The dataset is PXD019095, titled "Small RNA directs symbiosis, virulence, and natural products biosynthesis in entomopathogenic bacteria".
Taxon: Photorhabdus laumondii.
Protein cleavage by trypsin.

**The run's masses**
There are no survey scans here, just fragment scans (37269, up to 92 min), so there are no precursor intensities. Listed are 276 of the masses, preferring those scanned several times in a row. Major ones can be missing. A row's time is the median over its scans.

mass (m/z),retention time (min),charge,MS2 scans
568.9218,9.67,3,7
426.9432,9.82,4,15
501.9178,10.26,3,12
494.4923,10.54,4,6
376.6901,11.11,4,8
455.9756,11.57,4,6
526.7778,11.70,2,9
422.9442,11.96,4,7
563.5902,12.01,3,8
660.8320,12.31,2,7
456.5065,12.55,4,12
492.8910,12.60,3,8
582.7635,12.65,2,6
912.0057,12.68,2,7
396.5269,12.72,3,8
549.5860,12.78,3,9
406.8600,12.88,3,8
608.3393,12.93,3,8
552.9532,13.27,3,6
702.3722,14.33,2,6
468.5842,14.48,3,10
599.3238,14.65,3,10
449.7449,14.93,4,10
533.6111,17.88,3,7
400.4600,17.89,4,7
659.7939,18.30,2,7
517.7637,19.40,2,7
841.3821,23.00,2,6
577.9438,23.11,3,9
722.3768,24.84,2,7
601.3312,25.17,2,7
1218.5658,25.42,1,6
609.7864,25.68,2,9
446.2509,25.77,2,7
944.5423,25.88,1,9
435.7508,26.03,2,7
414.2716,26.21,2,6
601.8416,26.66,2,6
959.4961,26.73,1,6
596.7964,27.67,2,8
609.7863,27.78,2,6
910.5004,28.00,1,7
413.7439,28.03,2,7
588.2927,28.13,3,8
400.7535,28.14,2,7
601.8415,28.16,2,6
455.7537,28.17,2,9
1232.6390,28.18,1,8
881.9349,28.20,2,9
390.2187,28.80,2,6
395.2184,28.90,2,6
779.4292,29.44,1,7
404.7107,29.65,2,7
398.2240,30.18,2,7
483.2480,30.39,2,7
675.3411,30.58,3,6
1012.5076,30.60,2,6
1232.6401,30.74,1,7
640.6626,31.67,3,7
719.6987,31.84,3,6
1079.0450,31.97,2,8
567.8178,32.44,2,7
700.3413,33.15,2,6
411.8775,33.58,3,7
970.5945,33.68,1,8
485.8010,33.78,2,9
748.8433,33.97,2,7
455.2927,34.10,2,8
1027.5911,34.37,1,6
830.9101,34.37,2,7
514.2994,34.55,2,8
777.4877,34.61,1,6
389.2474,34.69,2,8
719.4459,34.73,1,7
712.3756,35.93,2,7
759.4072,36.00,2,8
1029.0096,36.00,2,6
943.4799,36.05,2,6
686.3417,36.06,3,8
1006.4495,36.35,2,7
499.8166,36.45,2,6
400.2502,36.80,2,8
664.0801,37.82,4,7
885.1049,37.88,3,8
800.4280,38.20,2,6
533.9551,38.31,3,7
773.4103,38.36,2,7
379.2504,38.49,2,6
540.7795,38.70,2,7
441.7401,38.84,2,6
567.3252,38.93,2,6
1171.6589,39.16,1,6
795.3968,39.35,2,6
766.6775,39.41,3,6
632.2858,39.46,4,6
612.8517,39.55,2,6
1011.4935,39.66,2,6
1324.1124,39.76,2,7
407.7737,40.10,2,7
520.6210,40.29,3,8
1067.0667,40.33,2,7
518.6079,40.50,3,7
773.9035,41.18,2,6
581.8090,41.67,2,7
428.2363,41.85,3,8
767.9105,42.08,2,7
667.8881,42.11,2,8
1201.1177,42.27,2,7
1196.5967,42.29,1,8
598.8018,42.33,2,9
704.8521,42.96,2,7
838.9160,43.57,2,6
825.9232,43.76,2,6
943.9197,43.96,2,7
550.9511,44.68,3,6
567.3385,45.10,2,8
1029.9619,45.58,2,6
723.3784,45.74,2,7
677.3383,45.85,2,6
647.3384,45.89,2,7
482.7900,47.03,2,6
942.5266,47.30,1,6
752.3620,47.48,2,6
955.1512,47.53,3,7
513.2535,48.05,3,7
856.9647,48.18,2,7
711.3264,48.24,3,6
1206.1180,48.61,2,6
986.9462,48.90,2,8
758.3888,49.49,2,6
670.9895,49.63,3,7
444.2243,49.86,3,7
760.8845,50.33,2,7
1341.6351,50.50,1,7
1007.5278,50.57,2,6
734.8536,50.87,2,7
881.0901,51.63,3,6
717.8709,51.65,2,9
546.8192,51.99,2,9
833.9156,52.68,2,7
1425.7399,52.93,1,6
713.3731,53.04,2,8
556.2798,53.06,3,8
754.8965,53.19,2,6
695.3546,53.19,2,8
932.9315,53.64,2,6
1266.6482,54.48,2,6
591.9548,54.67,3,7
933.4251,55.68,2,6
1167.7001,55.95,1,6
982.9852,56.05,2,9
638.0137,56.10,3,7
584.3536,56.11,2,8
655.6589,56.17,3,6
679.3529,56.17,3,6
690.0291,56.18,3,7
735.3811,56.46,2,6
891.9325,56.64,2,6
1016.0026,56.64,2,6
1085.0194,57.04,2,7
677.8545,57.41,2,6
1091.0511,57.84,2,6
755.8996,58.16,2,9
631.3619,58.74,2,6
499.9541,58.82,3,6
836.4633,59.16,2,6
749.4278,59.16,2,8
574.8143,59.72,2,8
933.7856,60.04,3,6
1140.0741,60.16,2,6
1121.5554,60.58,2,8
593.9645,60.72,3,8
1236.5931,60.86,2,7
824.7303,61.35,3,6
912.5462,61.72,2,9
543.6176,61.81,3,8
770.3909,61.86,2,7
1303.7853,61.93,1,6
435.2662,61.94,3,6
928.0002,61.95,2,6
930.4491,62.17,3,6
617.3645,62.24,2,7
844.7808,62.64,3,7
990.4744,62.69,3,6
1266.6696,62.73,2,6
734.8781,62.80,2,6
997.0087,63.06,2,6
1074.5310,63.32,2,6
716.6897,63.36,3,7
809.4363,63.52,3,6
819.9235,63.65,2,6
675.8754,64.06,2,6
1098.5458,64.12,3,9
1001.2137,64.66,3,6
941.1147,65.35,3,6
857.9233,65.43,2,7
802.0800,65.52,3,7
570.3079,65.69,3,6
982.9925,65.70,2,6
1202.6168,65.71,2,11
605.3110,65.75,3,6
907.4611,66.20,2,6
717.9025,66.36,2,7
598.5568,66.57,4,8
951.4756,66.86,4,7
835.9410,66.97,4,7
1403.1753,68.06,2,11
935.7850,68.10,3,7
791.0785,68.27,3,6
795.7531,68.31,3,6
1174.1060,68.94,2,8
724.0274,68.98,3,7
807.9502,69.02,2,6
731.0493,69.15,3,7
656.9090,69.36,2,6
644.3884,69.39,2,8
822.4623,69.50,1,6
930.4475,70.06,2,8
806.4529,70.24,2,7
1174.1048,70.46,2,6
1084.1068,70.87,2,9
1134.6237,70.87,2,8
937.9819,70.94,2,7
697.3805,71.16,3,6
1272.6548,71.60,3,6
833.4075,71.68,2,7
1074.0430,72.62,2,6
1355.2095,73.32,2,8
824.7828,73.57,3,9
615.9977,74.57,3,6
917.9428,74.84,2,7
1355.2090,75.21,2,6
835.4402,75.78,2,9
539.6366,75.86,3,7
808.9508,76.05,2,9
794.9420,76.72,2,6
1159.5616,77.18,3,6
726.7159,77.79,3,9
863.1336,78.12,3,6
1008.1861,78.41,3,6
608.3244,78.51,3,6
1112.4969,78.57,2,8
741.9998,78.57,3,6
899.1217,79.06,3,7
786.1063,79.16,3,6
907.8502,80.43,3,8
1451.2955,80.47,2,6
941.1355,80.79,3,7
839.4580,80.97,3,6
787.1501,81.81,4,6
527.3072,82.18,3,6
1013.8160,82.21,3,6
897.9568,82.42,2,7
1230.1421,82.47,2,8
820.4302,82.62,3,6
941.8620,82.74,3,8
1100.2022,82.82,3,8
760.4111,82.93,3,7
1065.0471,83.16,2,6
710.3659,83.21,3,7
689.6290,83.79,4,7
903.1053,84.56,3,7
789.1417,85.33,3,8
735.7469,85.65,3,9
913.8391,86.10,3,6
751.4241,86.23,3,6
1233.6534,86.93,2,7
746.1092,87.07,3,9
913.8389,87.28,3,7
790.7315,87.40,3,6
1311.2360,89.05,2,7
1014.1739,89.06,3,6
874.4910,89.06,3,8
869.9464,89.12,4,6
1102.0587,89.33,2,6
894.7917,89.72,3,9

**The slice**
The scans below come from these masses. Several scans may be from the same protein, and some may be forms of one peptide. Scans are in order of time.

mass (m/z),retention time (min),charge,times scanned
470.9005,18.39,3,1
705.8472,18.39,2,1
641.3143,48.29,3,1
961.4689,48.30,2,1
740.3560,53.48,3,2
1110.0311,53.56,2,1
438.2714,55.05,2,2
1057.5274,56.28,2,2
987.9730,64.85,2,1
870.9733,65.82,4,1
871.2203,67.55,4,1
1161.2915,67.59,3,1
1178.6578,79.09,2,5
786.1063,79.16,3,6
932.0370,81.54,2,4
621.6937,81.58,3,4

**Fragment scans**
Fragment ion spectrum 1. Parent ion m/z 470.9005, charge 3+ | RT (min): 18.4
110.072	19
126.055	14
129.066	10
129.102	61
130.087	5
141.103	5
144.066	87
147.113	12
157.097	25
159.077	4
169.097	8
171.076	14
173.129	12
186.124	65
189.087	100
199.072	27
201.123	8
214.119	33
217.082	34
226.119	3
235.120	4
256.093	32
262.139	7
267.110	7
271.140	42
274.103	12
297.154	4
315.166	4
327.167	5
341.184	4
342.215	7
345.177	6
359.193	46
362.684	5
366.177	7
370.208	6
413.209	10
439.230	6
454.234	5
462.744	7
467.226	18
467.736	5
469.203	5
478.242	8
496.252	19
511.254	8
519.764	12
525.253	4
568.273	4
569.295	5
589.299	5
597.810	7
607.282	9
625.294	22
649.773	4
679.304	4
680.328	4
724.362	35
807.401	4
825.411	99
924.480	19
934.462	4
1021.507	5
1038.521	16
Best hit: DTGVNVTVEHPDK
Posterior probability: 99%
What each peak is:
147.113  y1
262.139  y2
359.193  y3
496.252  y4
625.294  y5
724.362  y6
362.684  y6^2+
825.411  y7
413.209  y7^2+
924.480  y8
462.744  y8^2+
1038.521  y9
519.764  y9^2+
569.295  y10^2+
597.810  y11^2+
217.082  b2
274.103  b3
129.102  y1-H2O
130.087  y1-NH3
341.184  y3-H2O
478.242  y4-H2O
607.282  y5-H2O
807.401  y7-H2O
454.234  y8-NH3^2+
511.254  y9-NH3^2+
589.299  y11-NH3^2+
199.072  b2-H2O
256.093  b3-H2O
469.203  b5-H2O
568.273  b6-H2O
189.087  a2
157.097  internal GV
159.077  internal TG
173.129  internal VT-CO
186.124  internal VN-CO
201.123  internal VT
214.119  internal VN
235.120  internal HP
267.110  internal EH
271.140  internal GVN
297.154  internal NVT-H2O
315.166  internal NVT
366.177  internal VEH
370.208  internal GVNV
467.226  internal TVEH
110.072  Imm-H

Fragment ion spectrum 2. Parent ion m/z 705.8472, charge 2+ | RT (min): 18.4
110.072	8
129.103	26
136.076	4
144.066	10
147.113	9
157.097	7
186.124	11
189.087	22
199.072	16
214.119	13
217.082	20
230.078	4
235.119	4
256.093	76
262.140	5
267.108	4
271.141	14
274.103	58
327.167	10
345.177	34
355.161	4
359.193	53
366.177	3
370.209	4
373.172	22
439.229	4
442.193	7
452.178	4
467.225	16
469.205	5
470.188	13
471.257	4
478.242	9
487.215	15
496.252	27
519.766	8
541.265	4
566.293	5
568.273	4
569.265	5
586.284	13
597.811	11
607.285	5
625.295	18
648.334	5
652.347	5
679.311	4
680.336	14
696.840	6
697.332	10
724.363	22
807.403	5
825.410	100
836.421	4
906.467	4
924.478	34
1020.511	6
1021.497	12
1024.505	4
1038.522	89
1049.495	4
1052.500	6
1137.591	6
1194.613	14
The same neutral mass as scan 1, in a different charge state and at about the same time. The peaks in common include that scan's y4, y5, y6, y7, y8, y9, y9^2+ and y11^2+.
Best hit: DTGVNVTVEHPDK
Posterior probability: 99%
What each peak is:
147.113  y1
262.140  y2
359.193  y3
496.252  y4
625.295  y5
724.363  y6
825.410  y7
924.478  y8
1038.522  y9
519.766  y9^2+
1137.591  y10
1194.613  y11
597.811  y11^2+
648.334  y12^2+
217.082  b2
274.103  b3
373.172  b4
487.215  b5
586.284  b6
1052.500  b10
129.103  y1-H2O
478.242  y4-H2O
607.285  y5-H2O
807.403  y7-H2O
906.467  y8-H2O
1020.511  y9-H2O
1021.497  y9-NH3
199.072  b2-H2O
256.093  b3-H2O
355.161  b4-H2O
469.205  b5-H2O
470.188  b5-NH3
568.273  b6-H2O
189.087  a2
345.177  a4
1024.505  a10
696.840  p-H2O^2+
697.332  p-NH3^2+
157.097  internal GV
186.124  internal VN-CO
214.119  internal VN
235.119  internal HP
267.108  internal EH
271.141  internal GVN
366.177  internal VEH
370.209  internal GVNV
467.225  internal TVEH
110.072  Imm-H

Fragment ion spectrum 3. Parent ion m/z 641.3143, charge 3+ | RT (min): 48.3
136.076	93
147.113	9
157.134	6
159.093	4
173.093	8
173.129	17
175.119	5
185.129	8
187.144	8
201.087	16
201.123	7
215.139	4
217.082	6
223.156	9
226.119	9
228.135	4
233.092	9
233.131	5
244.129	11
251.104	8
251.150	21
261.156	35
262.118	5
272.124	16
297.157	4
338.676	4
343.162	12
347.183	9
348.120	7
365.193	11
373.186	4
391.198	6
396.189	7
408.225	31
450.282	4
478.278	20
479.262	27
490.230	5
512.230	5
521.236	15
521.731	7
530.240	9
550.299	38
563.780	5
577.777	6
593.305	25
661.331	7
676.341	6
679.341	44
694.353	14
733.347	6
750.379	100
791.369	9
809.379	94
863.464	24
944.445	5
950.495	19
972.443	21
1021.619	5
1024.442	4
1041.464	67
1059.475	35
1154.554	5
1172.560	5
Best hit: HLNIDTDYSIAEAAFNK
Posterior probability: 99%
What each peak is:
147.113  y1
261.156  y2
408.225  y3
479.262  y4
550.299  y5
679.341  y6
750.379  y7
863.464  y8
950.495  y9
251.150  b2
365.193  b3
478.278  b4
593.305  b5
297.157  b5^2+
694.353  b6
809.379  b7
972.443  b8
1059.475  b9
530.240  b9^2+
1172.560  b10
244.129  y2-NH3
391.198  y3-NH3
661.331  y6-H2O
733.347  y7-NH3
347.183  b3-H2O
676.341  b6-H2O
338.676  b6-H2O^2+
791.369  b7-H2O
396.189  b7-H2O^2+
1041.464  b9-H2O
521.236  b9-H2O^2+
521.731  b9-NH3^2+
1154.554  b10-H2O
577.777  b10-H2O^2+
223.156  a2
450.282  a4
944.445  a8
157.134  internal IA-CO
173.093  internal AE-CO
173.129  internal SI-CO
185.129  internal IA
201.087  internal AE
201.123  internal SI
217.082  internal DT
228.135  internal LN
233.092  internal YS-H2O
251.104  internal YS
262.118  internal FN
272.124  internal AEA
343.162  internal NID
136.076  Imm-Y

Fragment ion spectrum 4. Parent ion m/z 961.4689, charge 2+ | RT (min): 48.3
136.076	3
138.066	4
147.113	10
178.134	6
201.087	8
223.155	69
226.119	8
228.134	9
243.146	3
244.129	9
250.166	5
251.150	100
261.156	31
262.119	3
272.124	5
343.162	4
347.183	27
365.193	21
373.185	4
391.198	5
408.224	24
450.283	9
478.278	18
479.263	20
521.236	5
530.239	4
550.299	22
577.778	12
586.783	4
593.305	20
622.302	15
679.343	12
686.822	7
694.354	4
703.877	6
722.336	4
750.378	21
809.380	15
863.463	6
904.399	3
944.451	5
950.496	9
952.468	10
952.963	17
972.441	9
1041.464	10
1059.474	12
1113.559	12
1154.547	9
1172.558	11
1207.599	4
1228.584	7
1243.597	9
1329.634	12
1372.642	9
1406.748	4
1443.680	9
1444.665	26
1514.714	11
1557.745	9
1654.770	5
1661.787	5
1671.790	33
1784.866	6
The same neutral mass as scan 3, in a different charge state and at about the same time. Shared peaks include scan 3's y2, y3, y4, y5, y6, y7, y8 and y9.
Best hit: HLNIDTDYSIAEAAFNK
Posterior probability: 99%
What each peak is:
147.113  y1
261.156  y2
408.224  y3
479.263  y4
550.299  y5
679.343  y6
750.378  y7
863.463  y8
950.496  y9
1113.559  y10
1228.584  y11
1329.634  y12
1444.665  y13
1557.745  y14
1671.790  y15
1784.866  y16
251.150  b2
365.193  b3
478.278  b4
593.305  b5
694.354  b6
809.380  b7
972.441  b8
1059.474  b9
530.239  b9^2+
1172.558  b10
586.783  b10^2+
1243.597  b11
622.302  b11^2+
1372.642  b12
686.822  b12^2+
1443.680  b13
722.336  b13^2+
1514.714  b14
1661.787  b15
243.146  y2-H2O
244.129  y2-NH3
391.198  y3-NH3
1654.770  y15-NH3
347.183  b3-H2O
1041.464  b9-H2O
521.236  b9-H2O^2+
1154.547  b10-H2O
577.778  b10-H2O^2+
223.155  a2
450.283  a4
944.451  a8
952.468  p-H2O^2+
952.963  p-NH3^2+
201.087  internal AE
228.134  internal LN
262.119  internal FN
272.124  internal AEA
343.162  internal NID
136.076  Imm-Y

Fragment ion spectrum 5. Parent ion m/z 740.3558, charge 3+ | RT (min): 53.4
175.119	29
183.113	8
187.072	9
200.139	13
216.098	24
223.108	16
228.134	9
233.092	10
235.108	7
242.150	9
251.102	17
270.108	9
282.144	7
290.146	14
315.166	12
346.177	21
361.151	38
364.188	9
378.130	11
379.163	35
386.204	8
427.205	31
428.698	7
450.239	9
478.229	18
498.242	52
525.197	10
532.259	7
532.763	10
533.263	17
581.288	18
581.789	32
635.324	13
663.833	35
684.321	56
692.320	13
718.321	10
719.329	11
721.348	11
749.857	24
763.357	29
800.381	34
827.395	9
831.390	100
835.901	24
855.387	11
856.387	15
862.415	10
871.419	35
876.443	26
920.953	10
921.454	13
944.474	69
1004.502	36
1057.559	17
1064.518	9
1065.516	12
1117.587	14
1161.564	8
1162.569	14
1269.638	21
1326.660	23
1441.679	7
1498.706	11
Best hit: YSQVAATGDGPDIIFWAHDR
Posterior probability: 99%
What each peak is:
175.119  y1
290.146  y2
427.205  y3
498.242  y4
684.321  y5
831.390  y6
944.474  y7
1057.559  y8
1269.638  y10
635.324  y10^2+
1326.660  y11
663.833  y11^2+
1441.679  y12
1498.706  y13
749.857  y13^2+
800.381  y14^2+
835.901  y15^2+
871.419  y16^2+
920.953  y17^2+
251.102  b2
379.163  b3
478.229  b4
721.348  b7
862.415  y16-H2O^2+
233.092  b2-H2O
361.151  b3-H2O
223.108  a2
450.239  a4
200.139  internal QV-CO
216.098  internal SQ
228.134  internal QV
242.150  internal VAA
270.108  internal DGP
315.166  internal SQV
386.204  internal SQVA
921.454  y17^2+ isotope
Another precursor seems to contribute: YSLIQLATESEAR, 2+, precursor 740.89. Ions: b3 364.188, y6 692.320, y7 763.357, y8 876.443, y9 1004.502, y10 1117.587

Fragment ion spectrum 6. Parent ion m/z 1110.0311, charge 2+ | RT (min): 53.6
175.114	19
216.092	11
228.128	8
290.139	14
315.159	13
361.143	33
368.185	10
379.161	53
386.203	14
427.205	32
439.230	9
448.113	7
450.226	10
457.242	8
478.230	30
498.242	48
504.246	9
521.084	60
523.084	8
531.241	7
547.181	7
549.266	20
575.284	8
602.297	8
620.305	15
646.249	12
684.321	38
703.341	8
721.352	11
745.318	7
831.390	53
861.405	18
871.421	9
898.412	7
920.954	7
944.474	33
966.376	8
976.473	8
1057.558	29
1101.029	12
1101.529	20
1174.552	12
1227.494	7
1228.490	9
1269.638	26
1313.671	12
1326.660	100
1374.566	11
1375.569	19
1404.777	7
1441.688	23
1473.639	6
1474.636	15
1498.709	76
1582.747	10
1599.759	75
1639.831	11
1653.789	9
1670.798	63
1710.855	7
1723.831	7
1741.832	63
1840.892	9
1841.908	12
Same neutral mass as scan 5, at another charge and at about the same time. Shared peaks include scan 5's y7, y8, y10, y11, y12, y13, y16^2+ and y17^2+.
Best hit: YSQVAATGDGPDIIFWAHDR
Posterior probability: 99%
What each peak is:
427.205  y3
498.242  y4
684.321  y5
831.390  y6
944.474  y7
1057.558  y8
1269.638  y10
1326.660  y11
1441.688  y12
1498.709  y13
1599.759  y14
1670.798  y15
1741.832  y16
871.421  y16^2+
1840.892  y17
920.954  y17^2+
379.161  b3
478.230  b4
549.266  b5
620.305  b6
721.352  b7
1723.831  y16-H2O
976.473  y18-NH3^2+
602.297  b6-H2O
703.341  b7-H2O
1101.029  p-H2O^2+
386.203  internal SQVA
1101.529  p-H2O^2+ isotope
1841.908  y17 isotope

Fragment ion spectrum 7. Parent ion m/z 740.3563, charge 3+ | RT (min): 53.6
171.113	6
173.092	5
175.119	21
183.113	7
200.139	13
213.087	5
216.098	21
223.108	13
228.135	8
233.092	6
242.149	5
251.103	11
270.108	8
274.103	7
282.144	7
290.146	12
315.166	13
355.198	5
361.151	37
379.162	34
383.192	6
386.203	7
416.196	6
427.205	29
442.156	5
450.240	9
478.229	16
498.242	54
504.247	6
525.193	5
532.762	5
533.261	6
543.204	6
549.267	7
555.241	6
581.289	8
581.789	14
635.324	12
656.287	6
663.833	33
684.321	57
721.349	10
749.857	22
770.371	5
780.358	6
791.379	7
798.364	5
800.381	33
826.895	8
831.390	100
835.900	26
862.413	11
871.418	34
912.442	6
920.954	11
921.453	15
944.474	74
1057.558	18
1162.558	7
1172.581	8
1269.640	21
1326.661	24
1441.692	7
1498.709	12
The same neutral mass as scan 6, in a different charge state and at about the same time. The peaks in common include that scan's y7, y8, y10, y11, y12, y13, y16^2+ and y17^2+.
Best hit: YSQVAATGDGPDIIFWAHDR
Posterior probability: 99%
What each peak is:
175.119  y1
290.146  y2
427.205  y3
498.242  y4
684.321  y5
831.390  y6
416.196  y6^2+
944.474  y7
1057.558  y8
1172.581  y9
1269.640  y10
635.324  y10^2+
1326.661  y11
663.833  y11^2+
1441.692  y12
1498.709  y13
749.857  y13^2+
800.381  y14^2+
835.900  y15^2+
871.418  y16^2+
920.954  y17^2+
251.103  b2
379.162  b3
478.229  b4
549.267  b5
721.349  b7
791.379  y14-H2O^2+
826.895  y15-H2O^2+
862.413  y16-H2O^2+
912.442  y17-NH3^2+
233.092  b2-H2O
361.151  b3-H2O
223.108  a2
450.240  a4
171.113  internal VA
173.092  internal AT
200.139  internal QV-CO
213.087  internal PD
216.098  internal SQ
228.135  internal QV
242.149  internal VAA
270.108  internal DGP
274.103  internal TGD
315.166  internal SQV
383.192  internal GPDI
386.203  internal SQVA
921.453  y17^2+ isotope

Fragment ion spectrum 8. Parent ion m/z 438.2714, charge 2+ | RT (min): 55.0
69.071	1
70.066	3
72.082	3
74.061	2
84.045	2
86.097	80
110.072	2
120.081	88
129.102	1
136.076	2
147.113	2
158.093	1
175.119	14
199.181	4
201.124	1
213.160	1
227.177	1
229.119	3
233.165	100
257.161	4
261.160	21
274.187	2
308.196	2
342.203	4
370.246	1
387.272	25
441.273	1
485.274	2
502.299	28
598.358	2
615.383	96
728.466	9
Best hit: FIIDLVR
Posterior probability: 99%
What each peak is:
175.119  y1
274.187  y2
387.272  y3
502.299  y4
615.383  y5
308.196  y5^2+
728.466  y6
261.160  b2
158.093  y1-NH3
257.161  y2-NH3
370.246  y3-NH3
485.274  y4-NH3
598.358  y5-NH3
233.165  a2
199.181  internal II-CO
201.124  internal ID-CO
213.160  internal LV
227.177  internal II
229.119  internal ID
342.203  internal IID
441.273  internal IDLV
72.082  Imm-V
86.097  Imm-L/I
120.081  Imm-F

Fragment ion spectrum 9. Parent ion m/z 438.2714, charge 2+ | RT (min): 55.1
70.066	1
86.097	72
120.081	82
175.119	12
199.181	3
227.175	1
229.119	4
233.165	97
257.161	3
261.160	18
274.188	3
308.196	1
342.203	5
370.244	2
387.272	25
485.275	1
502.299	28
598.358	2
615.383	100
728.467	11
The same precursor as scan 8 and at about the same time. Recurring here: that scan's b2, y1, y2, y3, y4, y5, y5^2+ and y6.
Best hit: FIIDLVR
Posterior probability: 99%
What each peak is:
175.119  y1
274.188  y2
387.272  y3
502.299  y4
615.383  y5
308.196  y5^2+
728.467  y6
261.160  b2
257.161  y2-NH3
370.244  y3-NH3
485.275  y4-NH3
598.358  y5-NH3
233.165  a2
199.181  internal II-CO
227.175  internal II
229.119  internal ID
342.203  internal IID
86.097  Imm-L/I
120.081  Imm-F

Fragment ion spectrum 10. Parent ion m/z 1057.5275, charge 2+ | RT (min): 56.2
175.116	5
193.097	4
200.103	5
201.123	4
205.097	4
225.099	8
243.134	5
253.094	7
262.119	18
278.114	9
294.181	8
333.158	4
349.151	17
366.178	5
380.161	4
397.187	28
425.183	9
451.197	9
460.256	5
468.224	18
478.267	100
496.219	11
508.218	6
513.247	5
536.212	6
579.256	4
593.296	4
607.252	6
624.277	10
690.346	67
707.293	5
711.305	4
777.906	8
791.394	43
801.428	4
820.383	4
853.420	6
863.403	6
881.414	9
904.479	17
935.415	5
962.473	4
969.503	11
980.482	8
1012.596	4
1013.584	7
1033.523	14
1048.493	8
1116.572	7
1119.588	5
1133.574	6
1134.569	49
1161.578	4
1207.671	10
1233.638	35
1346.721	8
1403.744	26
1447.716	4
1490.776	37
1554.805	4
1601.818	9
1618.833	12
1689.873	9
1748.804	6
Best hit: FGGYAQSGLVTEITPDPSFK
Posterior probability: 99%
What each peak is:
294.181  y2
478.267  y4
593.296  y5
690.346  y6
791.394  y7
904.479  y8
1033.523  y9
1134.569  y10
1233.638  y11
1346.721  y12
1403.744  y13
1490.776  y14
1618.833  y15
1689.873  y16
205.097  b2
262.119  b3
425.183  b4
496.219  b5
624.277  b6
711.305  b7
881.414  b9
980.482  b10
460.256  y4-H2O
1601.818  y15-NH3
607.252  b6-NH3
863.403  b9-H2O
962.473  b10-H2O
397.187  a4
468.224  a5
853.420  a9
200.103  internal AQ
201.123  internal VT
243.134  internal EI
278.114  internal GGY
349.151  internal GGYA

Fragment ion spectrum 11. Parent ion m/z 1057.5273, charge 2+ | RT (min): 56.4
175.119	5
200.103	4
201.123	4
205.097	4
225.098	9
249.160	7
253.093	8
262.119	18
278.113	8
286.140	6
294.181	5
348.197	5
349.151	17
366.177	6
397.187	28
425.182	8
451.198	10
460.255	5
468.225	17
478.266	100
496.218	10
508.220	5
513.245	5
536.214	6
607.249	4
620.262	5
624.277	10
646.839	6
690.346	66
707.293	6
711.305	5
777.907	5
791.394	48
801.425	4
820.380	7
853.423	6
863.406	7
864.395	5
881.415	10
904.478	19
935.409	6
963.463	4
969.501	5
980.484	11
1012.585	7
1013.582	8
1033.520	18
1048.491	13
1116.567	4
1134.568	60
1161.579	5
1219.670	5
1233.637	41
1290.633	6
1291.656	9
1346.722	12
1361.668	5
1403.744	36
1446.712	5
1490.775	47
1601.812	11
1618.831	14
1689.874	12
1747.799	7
The same precursor as scan 10 and at about the same time. The peaks in common include that scan's y9, y10, y11, y12, y13, y14, y15 and y16.
Best hit: FGGYAQSGLVTEITPDPSFK
Posterior probability: 99%
What each peak is:
294.181  y2
478.266  y4
690.346  y6
791.394  y7
904.478  y8
1033.520  y9
1134.568  y10
1233.637  y11
1346.722  y12
1403.744  y13
1490.775  y14
1618.831  y15
1689.874  y16
205.097  b2
262.119  b3
425.182  b4
496.218  b5
624.277  b6
711.305  b7
881.415  b9
980.484  b10
460.255  y4-H2O
1116.567  y10-H2O
1601.812  y15-NH3
607.249  b6-NH3
863.406  b9-H2O
864.395  b9-NH3
963.463  b10-NH3
397.187  a4
468.225  a5
853.423  a9
200.103  internal AQ
201.123  internal VT
278.113  internal GGY
349.151  internal GGYA

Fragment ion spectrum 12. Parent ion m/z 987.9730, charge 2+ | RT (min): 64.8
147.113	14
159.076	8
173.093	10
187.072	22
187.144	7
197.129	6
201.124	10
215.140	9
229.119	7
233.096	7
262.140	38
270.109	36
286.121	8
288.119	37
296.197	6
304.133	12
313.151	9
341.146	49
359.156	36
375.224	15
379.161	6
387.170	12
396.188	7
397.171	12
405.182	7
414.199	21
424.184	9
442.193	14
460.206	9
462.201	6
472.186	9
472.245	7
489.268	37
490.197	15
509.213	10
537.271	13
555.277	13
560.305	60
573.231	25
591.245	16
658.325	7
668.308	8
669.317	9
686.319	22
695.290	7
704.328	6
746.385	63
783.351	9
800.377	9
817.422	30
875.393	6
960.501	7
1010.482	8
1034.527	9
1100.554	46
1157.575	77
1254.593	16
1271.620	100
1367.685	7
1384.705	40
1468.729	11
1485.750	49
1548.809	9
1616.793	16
Best hit: GETAMTINGPWAWANIDK
Posterior probability: 99%
What each peak is:
147.113  y1
262.140  y2
375.224  y3
489.268  y4
560.305  y5
746.385  y6
817.422  y7
1100.554  y9
1157.575  y10
1271.620  y11
1384.705  y12
1485.750  y13
1616.793  y14
187.072  b2
288.119  b3
359.156  b4
490.197  b5
591.245  b6
704.328  b7
875.393  b9
472.245  y4-NH3
1254.593  y11-NH3
1367.685  y12-NH3
1468.729  y13-NH3
270.109  b3-H2O
341.146  b4-H2O
472.186  b5-H2O
573.231  b6-H2O
686.319  b7-H2O
159.076  a2
462.201  a5
173.093  internal TA
187.144  internal TI-CO
197.129  internal TI-H2O
201.124  internal ID-CO
215.140  internal TI
229.119  internal ID
233.096  internal MT
286.121  internal TAM-H2O
304.133  internal TAM
405.182  internal TAMT
414.199  internal ANID

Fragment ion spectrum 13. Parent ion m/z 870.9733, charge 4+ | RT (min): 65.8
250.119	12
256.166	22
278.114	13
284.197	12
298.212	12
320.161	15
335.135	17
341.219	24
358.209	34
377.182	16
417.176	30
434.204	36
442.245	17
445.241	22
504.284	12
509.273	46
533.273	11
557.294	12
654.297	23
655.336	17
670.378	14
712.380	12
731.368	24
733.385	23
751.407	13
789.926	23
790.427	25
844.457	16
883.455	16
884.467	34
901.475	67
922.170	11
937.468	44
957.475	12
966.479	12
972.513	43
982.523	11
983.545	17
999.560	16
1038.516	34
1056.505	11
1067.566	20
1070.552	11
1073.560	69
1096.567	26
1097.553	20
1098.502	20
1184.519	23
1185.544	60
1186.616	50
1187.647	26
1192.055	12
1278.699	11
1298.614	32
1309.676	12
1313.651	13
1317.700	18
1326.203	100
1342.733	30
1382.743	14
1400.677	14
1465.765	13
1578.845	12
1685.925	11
Best hit: VNYGVALLPTFNGHPSKPFVGVLTAGINTASPNK
Posterior probability: 99%
What each peak is:
358.209  y3
445.241  y4
731.368  y7
844.457  y8
901.475  y9
972.513  y10
1073.560  y11
1342.733  y14
1685.925  y17
999.560  y20^2+
1326.203  y26^2+
884.467  y26^3+
1382.743  y27^2+
922.170  y27^3+
983.545  y29^3+
377.182  b3
434.204  b4
533.273  b5
1317.700  y26-NH3^2+
417.176  b4-NH3
1465.765  b14-H2O
733.385  b14-H2O^2+
250.119  internal NY-CO
256.166  internal VGV
278.114  internal NY
284.197  internal VAL
298.212  internal ALL
320.161  internal YGV
335.135  internal NYG
341.219  internal GVAL
654.297  internal PTFNGH

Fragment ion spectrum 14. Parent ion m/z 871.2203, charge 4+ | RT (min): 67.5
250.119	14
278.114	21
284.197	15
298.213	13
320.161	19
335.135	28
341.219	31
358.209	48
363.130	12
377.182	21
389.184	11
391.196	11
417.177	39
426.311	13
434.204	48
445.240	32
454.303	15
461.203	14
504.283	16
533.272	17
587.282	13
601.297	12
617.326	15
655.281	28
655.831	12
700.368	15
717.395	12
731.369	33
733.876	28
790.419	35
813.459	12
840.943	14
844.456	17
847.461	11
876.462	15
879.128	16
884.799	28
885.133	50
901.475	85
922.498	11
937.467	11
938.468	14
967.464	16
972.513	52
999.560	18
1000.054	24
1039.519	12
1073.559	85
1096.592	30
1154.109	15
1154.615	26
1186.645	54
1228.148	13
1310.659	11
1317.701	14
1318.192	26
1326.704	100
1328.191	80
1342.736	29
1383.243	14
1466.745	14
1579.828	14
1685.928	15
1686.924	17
Compared with scan 13, this peptide measures about 0.99 Da heavier. Shared peaks include that scan's y7, y8, y9, y10, y11, y14, y17 and y20^2+. Shifted by that mass, divided by the ion's charge: that scan's y26^2+ to 1326.704, y26^3+ to 884.799, y27^2+ to 1383.243, y27^3+ to 922.498.
Best hit: VNYGVALLPTFN(+0.98)GHPSKPFVGVLTAGINTASPNK
Posterior probability: 90%
What each peak is:
358.209  y3
445.240  y4
617.326  y6
731.369  y7
844.456  y8
901.475  y9
972.513  y10
1073.559  y11
1186.645  y12
1342.736  y14
1685.928  y17
999.560  y20^2+
1096.592  y22^2+
1154.109  y23^2+
1326.704  y26^2+
884.799  y26^3+
1383.243  y27^2+
922.498  y27^3+
377.182  b3
434.204  b4
533.272  b5
717.395  b7
1317.701  y26-H2O^2+
1318.192  y26-NH3^2+
417.177  b4-NH3
587.282  b6-NH3
700.368  b7-NH3
813.459  b8-NH3
1466.745  b14-H2O
733.876  b14-H2O^2+
250.119  internal NY-CO
278.114  internal NY
284.197  internal VAL
298.213  internal ALL
320.161  internal YGV
335.135  internal NYG
341.219  internal GVAL
391.196  internal YGVA
461.203  internal PTFN(+0.98)
655.281  internal PTFN(+0.98)GH
885.133  y26^3+ isotope
1000.054  y20^2+ isotope
1154.615  y23^2+ isotope
1686.924  y17 isotope

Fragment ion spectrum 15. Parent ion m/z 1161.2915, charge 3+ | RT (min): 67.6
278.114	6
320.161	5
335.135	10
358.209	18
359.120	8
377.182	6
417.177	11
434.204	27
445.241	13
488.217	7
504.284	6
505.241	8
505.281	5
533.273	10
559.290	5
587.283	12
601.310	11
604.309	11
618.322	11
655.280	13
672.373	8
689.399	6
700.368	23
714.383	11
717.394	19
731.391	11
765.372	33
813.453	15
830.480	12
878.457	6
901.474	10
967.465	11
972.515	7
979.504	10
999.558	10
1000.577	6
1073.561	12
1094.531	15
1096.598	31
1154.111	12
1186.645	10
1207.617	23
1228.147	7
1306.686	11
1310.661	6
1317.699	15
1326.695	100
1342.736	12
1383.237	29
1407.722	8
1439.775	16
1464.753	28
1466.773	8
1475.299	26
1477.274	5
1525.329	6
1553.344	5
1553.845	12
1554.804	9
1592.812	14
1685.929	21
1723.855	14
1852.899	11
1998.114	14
Same neutral mass as scan 14, at another charge and at about the same time. The peaks in common include that scan's y12, y14, y17, y20^2+, y22^2+, y23^2+, y26^2+ and y27^2+.
Best hit: VNYGVALLPTFN(+0.98)GHPSKPFVGVLTAGINTASPNK
Posterior probability: 90%
What each peak is:
358.209  y3
445.241  y4
901.474  y9
972.515  y10
1073.561  y11
1186.645  y12
1342.736  y14
1685.929  y17
1998.114  y20
999.558  y20^2+
1096.598  y22^2+
1154.111  y23^2+
1326.695  y26^2+
1383.237  y27^2+
1439.775  y28^2+
1475.299  y29^2+
1553.344  y31^2+
377.182  b3
434.204  b4
533.273  b5
604.309  b6
717.394  b7
830.480  b8
1317.699  y26-H2O^2+
417.177  b4-NH3
587.283  b6-NH3
700.368  b7-NH3
813.453  b8-NH3
505.281  a5
689.399  a7
278.114  internal NY
320.161  internal YGV
335.135  internal NYG
655.280  internal PTFN(+0.98)GH
1553.845  y31^2+ isotope

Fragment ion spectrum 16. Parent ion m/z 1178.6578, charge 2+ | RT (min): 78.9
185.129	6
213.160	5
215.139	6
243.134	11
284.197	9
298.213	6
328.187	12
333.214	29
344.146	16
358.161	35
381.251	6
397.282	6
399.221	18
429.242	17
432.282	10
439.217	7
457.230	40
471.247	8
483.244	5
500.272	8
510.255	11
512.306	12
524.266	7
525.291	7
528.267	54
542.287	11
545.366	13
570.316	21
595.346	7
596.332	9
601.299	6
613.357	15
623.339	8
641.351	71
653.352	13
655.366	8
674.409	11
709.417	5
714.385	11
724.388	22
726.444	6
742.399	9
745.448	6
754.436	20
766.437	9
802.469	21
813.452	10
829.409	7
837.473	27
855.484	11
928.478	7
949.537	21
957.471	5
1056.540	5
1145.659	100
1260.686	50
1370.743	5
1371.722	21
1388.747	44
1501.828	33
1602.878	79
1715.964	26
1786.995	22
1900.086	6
Best hit: IEDVLAITLQDPVFGAELVSVK
Posterior probability: 99%
What each peak is:
333.214  y3
432.282  y4
545.366  y5
674.409  y6
745.448  y7
802.469  y8
949.537  y9
1145.659  y11
1260.686  y12
1388.747  y13
1501.828  y14
1602.878  y15
1715.964  y16
1786.995  y17
1900.086  y18
243.134  b2
358.161  b3
457.230  b4
570.316  b5
641.351  b6
754.436  b7
855.484  b8
1370.743  y13-H2O
1371.722  y13-NH3
439.217  b4-H2O
623.339  b6-H2O
837.473  b8-H2O
215.139  a2
429.242  a4
613.357  a6
726.444  a7
185.129  internal LA
213.160  internal VL
284.197  internal VLA
298.213  internal LAI
328.187  internal DVL
344.146  internal EDV
397.282  internal VLAI
399.221  internal DVLA
601.299  internal PVFGAE

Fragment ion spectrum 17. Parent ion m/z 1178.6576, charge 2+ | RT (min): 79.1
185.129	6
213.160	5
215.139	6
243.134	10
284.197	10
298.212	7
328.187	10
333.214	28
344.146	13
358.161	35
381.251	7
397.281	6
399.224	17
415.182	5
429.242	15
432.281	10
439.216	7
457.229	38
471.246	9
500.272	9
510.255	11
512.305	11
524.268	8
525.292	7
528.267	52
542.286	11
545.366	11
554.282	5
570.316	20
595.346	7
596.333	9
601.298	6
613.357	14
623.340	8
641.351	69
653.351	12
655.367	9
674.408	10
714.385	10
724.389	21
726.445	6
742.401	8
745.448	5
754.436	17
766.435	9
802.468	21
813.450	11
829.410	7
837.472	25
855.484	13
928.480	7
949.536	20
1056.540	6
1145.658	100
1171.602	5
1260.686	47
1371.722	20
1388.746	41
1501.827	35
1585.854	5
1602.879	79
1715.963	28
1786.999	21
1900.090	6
Same precursor as scan 16 and at about the same time. Shared peaks include scan 16's y11, y12, y13, y14, y15, y16, y17 and y18.
Best hit: IEDVLAITLQDPVFGAELVSVK
Posterior probability: 99%
What each peak is:
333.214  y3
432.281  y4
545.366  y5
674.408  y6
745.448  y7
802.468  y8
949.536  y9
1145.658  y11
1260.686  y12
1388.746  y13
1501.827  y14
1602.879  y15
1715.963  y16
1786.999  y17
1900.090  y18
243.134  b2
358.161  b3
457.229  b4
570.316  b5
641.351  b6
754.436  b7
855.484  b8
1371.722  y13-NH3
1585.854  y15-NH3
439.216  b4-H2O
623.340  b6-H2O
837.472  b8-H2O
215.139  a2
429.242  a4
613.357  a6
726.445  a7
185.129  internal LA
213.160  internal VL
284.197  internal VLA
298.212  internal LAI
328.187  internal DVL
344.146  internal EDV
397.281  internal VLAI
399.224  internal DVLA
601.298  internal PVFGAE

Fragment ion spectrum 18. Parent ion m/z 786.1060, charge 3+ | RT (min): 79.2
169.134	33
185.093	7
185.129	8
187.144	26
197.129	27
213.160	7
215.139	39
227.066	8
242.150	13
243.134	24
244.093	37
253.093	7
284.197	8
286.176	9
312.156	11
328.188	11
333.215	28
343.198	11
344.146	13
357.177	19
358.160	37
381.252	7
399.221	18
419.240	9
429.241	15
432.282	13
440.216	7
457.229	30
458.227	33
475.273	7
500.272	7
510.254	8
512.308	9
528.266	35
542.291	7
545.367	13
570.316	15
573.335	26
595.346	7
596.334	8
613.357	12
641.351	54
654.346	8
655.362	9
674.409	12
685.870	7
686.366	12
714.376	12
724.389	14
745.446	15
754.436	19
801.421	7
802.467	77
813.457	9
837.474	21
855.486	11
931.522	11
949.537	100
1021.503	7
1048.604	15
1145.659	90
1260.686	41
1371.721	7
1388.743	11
Same neutral mass as scan 17, at another charge and at about the same time. Shared peaks include that scan's y5, y6, y7, y8, y9, y11, y12 and y13.
Best hit: IEDVLAITLQDPVFGAELVSVK
Posterior probability: 99%
What each peak is:
333.215  y3
432.282  y4
545.367  y5
674.409  y6
745.446  y7
802.467  y8
949.537  y9
475.273  y9^2+
1048.604  y10
1145.659  y11
573.335  y11^2+
1260.686  y12
1388.743  y13
243.134  b2
358.160  b3
457.229  b4
570.316  b5
641.351  b6
754.436  b7
855.486  b8
931.522  y9-H2O
1371.721  y13-NH3
685.870  y13-H2O^2+
686.366  y13-NH3^2+
837.474  b8-H2O
215.139  a2
429.241  a4
613.357  a6
169.134  internal PV-CO
185.129  internal LA
197.129  internal PV
213.160  internal VL
242.150  internal LQ
244.093  internal QD
284.197  internal VLA
286.176  internal AIT
312.156  internal DPV
328.188  internal DVL
343.198  internal TLQ
344.146  internal EDV
357.177  internal LQD
399.221  internal DVLA
440.216  internal QDPV
458.227  internal TLQD

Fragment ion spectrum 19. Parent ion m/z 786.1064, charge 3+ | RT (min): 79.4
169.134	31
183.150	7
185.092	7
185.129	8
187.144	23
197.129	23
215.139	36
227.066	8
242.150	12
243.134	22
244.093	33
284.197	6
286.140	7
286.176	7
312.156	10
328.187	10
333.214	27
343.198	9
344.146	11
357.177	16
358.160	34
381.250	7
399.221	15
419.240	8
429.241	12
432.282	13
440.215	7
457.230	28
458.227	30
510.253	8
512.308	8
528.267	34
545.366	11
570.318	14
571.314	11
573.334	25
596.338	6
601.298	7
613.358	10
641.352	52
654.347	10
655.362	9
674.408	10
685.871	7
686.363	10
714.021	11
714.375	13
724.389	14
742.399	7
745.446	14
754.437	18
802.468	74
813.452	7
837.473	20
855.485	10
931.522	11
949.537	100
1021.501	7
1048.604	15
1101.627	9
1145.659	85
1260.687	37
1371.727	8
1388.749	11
The same precursor as scan 18 and at about the same time. Shared peaks include scan 18's y7, y8, y9, y10, y11, y11^2+, y12 and y13.
Best hit: IEDVLAITLQDPVFGAELVSVK
Posterior probability: 99%
What each peak is:
333.214  y3
432.282  y4
545.366  y5
674.408  y6
745.446  y7
802.468  y8
949.537  y9
1048.604  y10
1145.659  y11
573.334  y11^2+
1260.687  y12
1388.749  y13
243.134  b2
358.160  b3
457.230  b4
570.318  b5
641.352  b6
754.437  b7
855.485  b8
931.522  y9-H2O
1371.727  y13-NH3
685.871  y13-H2O^2+
686.363  y13-NH3^2+
837.473  b8-H2O
215.139  a2
429.241  a4
613.358  a6
169.134  internal PV-CO
185.129  internal LA
197.129  internal PV
242.150  internal LQ
244.093  internal QD
284.197  internal VLA
286.176  internal AIT
312.156  internal DPV
328.187  internal DVL
343.198  internal TLQ
344.146  internal EDV
357.177  internal LQD
399.221  internal DVLA
440.215  internal QDPV
458.227  internal TLQD
601.298  internal PVFGAE
571.314  b5 isotope

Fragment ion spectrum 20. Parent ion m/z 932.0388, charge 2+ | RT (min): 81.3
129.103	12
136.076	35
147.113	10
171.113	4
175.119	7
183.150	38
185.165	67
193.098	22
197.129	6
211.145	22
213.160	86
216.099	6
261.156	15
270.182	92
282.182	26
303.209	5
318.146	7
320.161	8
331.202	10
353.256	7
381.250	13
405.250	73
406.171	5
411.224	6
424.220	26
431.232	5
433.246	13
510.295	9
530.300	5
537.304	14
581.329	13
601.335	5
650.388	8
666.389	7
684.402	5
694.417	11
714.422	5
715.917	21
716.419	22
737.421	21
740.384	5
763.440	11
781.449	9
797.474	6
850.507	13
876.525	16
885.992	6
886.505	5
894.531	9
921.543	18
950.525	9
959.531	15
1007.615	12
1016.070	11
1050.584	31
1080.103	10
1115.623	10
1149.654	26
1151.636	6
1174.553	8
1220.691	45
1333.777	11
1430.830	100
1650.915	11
Best hit: LVGYPIAVEALSLIYNK
Posterior probability: 99%
What each peak is:
147.113  y1
261.156  y2
424.220  y3
537.304  y4
650.388  y5
737.421  y6
850.507  y7
921.543  y8
1050.584  y9
1149.654  y10
1220.691  y11
1333.777  y12
1430.830  y13
715.917  y13^2+
1650.915  y15
213.160  b2
270.182  b3
433.246  b4
530.300  b5
714.422  b7
129.103  y1-H2O
185.165  a2
405.250  a4
171.113  internal AV
183.150  internal PI-CO
211.145  internal PI
282.182  internal PIA
318.146  internal GYP
320.161  internal VGY
381.250  internal PIAV
431.232  internal GYPI
510.295  internal PIAVE
581.329  internal PIAVEA
136.076  Imm-Y
716.419  y13^2+ isotope

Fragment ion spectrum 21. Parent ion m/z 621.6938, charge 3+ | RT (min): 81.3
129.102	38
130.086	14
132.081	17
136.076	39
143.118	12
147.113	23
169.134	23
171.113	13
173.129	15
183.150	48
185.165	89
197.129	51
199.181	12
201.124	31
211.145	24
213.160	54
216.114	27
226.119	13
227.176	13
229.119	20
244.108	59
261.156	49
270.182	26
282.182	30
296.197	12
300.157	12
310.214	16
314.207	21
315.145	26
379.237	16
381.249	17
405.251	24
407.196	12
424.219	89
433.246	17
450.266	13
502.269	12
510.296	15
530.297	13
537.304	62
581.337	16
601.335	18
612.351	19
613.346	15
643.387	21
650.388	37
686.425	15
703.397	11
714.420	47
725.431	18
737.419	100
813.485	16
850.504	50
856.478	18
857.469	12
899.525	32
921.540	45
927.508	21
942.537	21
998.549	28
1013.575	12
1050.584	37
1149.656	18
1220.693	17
The same neutral mass as scan 20, in a different charge state and at about the same time. Shared peaks include scan 20's y4, y5, y6, y7, y8, y9, y10 and y11.
Best hit: LVGYPIAVEALSLIYNK
Posterior probability: 99%
What each peak is:
147.113  y1
261.156  y2
424.219  y3
537.304  y4
650.388  y5
737.419  y6
850.504  y7
921.540  y8
1050.584  y9
1149.656  y10
1220.693  y11
213.160  b2
270.182  b3
433.246  b4
530.297  b5
643.387  b6
714.420  b7
813.485  b8
942.537  b9
1013.575  b10
129.102  y1-H2O
130.086  y1-NH3
407.196  y3-NH3
185.165  a2
405.251  a4
686.425  a7
143.118  internal AV-CO
171.113  internal AV
173.129  internal LS-CO
183.150  internal PI-CO
199.181  internal LI-CO
201.124  internal LS
211.145  internal PI
227.176  internal LI
229.119  internal VE
282.182  internal PIA
296.197  internal LSL-H2O
300.157  internal AVE
314.207  internal LSL
381.249  internal PIAV
510.296  internal PIAVE
581.337  internal PIAVEA
136.076  Imm-Y

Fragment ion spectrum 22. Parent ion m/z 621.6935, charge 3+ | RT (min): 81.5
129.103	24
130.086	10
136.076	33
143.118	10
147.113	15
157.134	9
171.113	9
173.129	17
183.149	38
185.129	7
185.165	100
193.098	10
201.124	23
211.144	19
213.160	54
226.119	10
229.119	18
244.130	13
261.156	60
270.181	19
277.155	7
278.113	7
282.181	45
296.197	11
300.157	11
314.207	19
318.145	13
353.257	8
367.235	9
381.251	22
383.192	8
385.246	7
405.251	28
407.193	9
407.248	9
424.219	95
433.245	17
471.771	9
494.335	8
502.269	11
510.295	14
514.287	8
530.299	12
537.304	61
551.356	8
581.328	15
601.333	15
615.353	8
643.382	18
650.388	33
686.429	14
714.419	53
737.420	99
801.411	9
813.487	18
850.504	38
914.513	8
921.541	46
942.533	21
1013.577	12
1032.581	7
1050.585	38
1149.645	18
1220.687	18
The same precursor as scan 21 and at about the same time. The peaks in common include that scan's y4, y5, y6, y7, y8, y9, y10 and y11.
Best hit: LVGYPIAVEALSLIYNK
Posterior probability: 99%
What each peak is:
147.113  y1
261.156  y2
424.219  y3
537.304  y4
650.388  y5
737.420  y6
850.504  y7
921.541  y8
1050.585  y9
1149.645  y10
1220.687  y11
213.160  b2
270.181  b3
433.245  b4
530.299  b5
643.382  b6
714.419  b7
813.487  b8
942.533  b9
129.103  y1-H2O
130.086  y1-NH3
244.130  y2-NH3
407.193  y3-NH3
1032.581  y9-H2O
185.165  a2
405.251  a4
686.429  a7
143.118  internal AV-CO
157.134  internal IA-CO
171.113  internal AV
173.129  internal LS-CO
183.149  internal PI-CO
185.129  internal IA
201.124  internal LS
211.144  internal PI
229.119  internal VE
277.155  internal IY
278.113  internal YN
282.181  internal PIA
296.197  internal LSL-H2O
300.157  internal AVE
314.207  internal LSL
318.145  internal GYP
381.251  internal PIAV
385.246  internal ALSL
510.295  internal PIAVE
581.328  internal PIAVEA
136.076  Imm-Y

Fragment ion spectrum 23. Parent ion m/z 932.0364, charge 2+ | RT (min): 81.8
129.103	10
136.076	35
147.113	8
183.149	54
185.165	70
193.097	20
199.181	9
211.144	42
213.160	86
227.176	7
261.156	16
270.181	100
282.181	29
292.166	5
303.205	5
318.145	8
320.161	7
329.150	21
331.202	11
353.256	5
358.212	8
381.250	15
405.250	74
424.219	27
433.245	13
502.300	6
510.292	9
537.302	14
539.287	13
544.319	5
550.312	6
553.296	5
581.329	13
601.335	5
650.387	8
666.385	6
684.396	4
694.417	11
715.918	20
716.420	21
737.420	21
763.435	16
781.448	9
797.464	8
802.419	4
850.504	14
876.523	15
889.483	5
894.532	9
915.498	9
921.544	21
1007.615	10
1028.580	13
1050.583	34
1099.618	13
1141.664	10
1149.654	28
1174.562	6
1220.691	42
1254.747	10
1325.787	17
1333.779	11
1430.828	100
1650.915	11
The same neutral mass as scan 22, at another charge and at about the same time. The peaks in common include scan 22's y4, y5, y6, y7, y8, y9, y10 and y11.
Best hit: LVGYPIAVEALSLIYNK
Posterior probability: 99%
What each peak is:
147.113  y1
261.156  y2
424.219  y3
537.302  y4
650.387  y5
737.420  y6
850.504  y7
921.544  y8
1050.583  y9
1149.654  y10
1220.691  y11
1333.779  y12
1430.828  y13
715.918  y13^2+
1650.915  y15
213.160  b2
270.181  b3
433.245  b4
129.103  y1-H2O
185.165  a2
405.250  a4
183.149  internal PI-CO
199.181  internal LI-CO
211.144  internal PI
227.176  internal LI
282.181  internal PIA
318.145  internal GYP
320.161  internal VGY
381.250  internal PIAV
510.292  internal PIAVE
581.329  internal PIAVEA
136.076  Imm-Y
716.420  y13^2+ isotope

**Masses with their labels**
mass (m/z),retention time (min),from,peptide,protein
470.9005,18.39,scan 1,DTGVNVTVEHPDK,malE
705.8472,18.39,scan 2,DTGVNVTVEHPDK,malE
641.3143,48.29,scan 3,HLNIDTDYSIAEAAFNK,malE
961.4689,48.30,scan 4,HLNIDTDYSIAEAAFNK,malE
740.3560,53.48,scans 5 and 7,YSQVAATGDGPDIIFWAHDR,malE
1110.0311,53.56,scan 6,YSQVAATGDGPDIIFWAHDR,malE
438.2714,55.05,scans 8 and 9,FIIDLVR,malE
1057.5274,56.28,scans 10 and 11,FGGYAQSGLVTEITPDPSFK,malE
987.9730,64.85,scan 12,GETAMTINGPWAWANIDK,malE
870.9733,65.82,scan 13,VNYGVALLPTFNGHPSKPFVGVLTAGINTASPNK,malE
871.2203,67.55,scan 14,VNYGVALLPTFN(+0.98)GHPSKPFVGVLTAGINTASPNK,malE
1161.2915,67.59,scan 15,VNYGVALLPTFN(+0.98)GHPSKPFVGVLTAGINTASPNK,malE
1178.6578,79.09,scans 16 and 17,IEDVLAITLQDPVFGAELVSVK,lon
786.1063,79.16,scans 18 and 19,IEDVLAITLQDPVFGAELVSVK,lon
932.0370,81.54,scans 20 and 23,LVGYPIAVEALSLIYNK,malE
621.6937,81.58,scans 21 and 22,LVGYPIAVEALSLIYNK,malE

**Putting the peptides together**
- Scans 1, 2, 3, 4, 5, 6, 7, 8, 9, 10, 11, 12, 13, 14, 15, 20, 21, 22 and 23: 8 peptides of Maltodextrin-binding protein (malE, A0A6L9JMS6). These scans cover residues 59-71, 76-115, 132-148, 223-229, 232-266 and 269-302 of its 399 residues.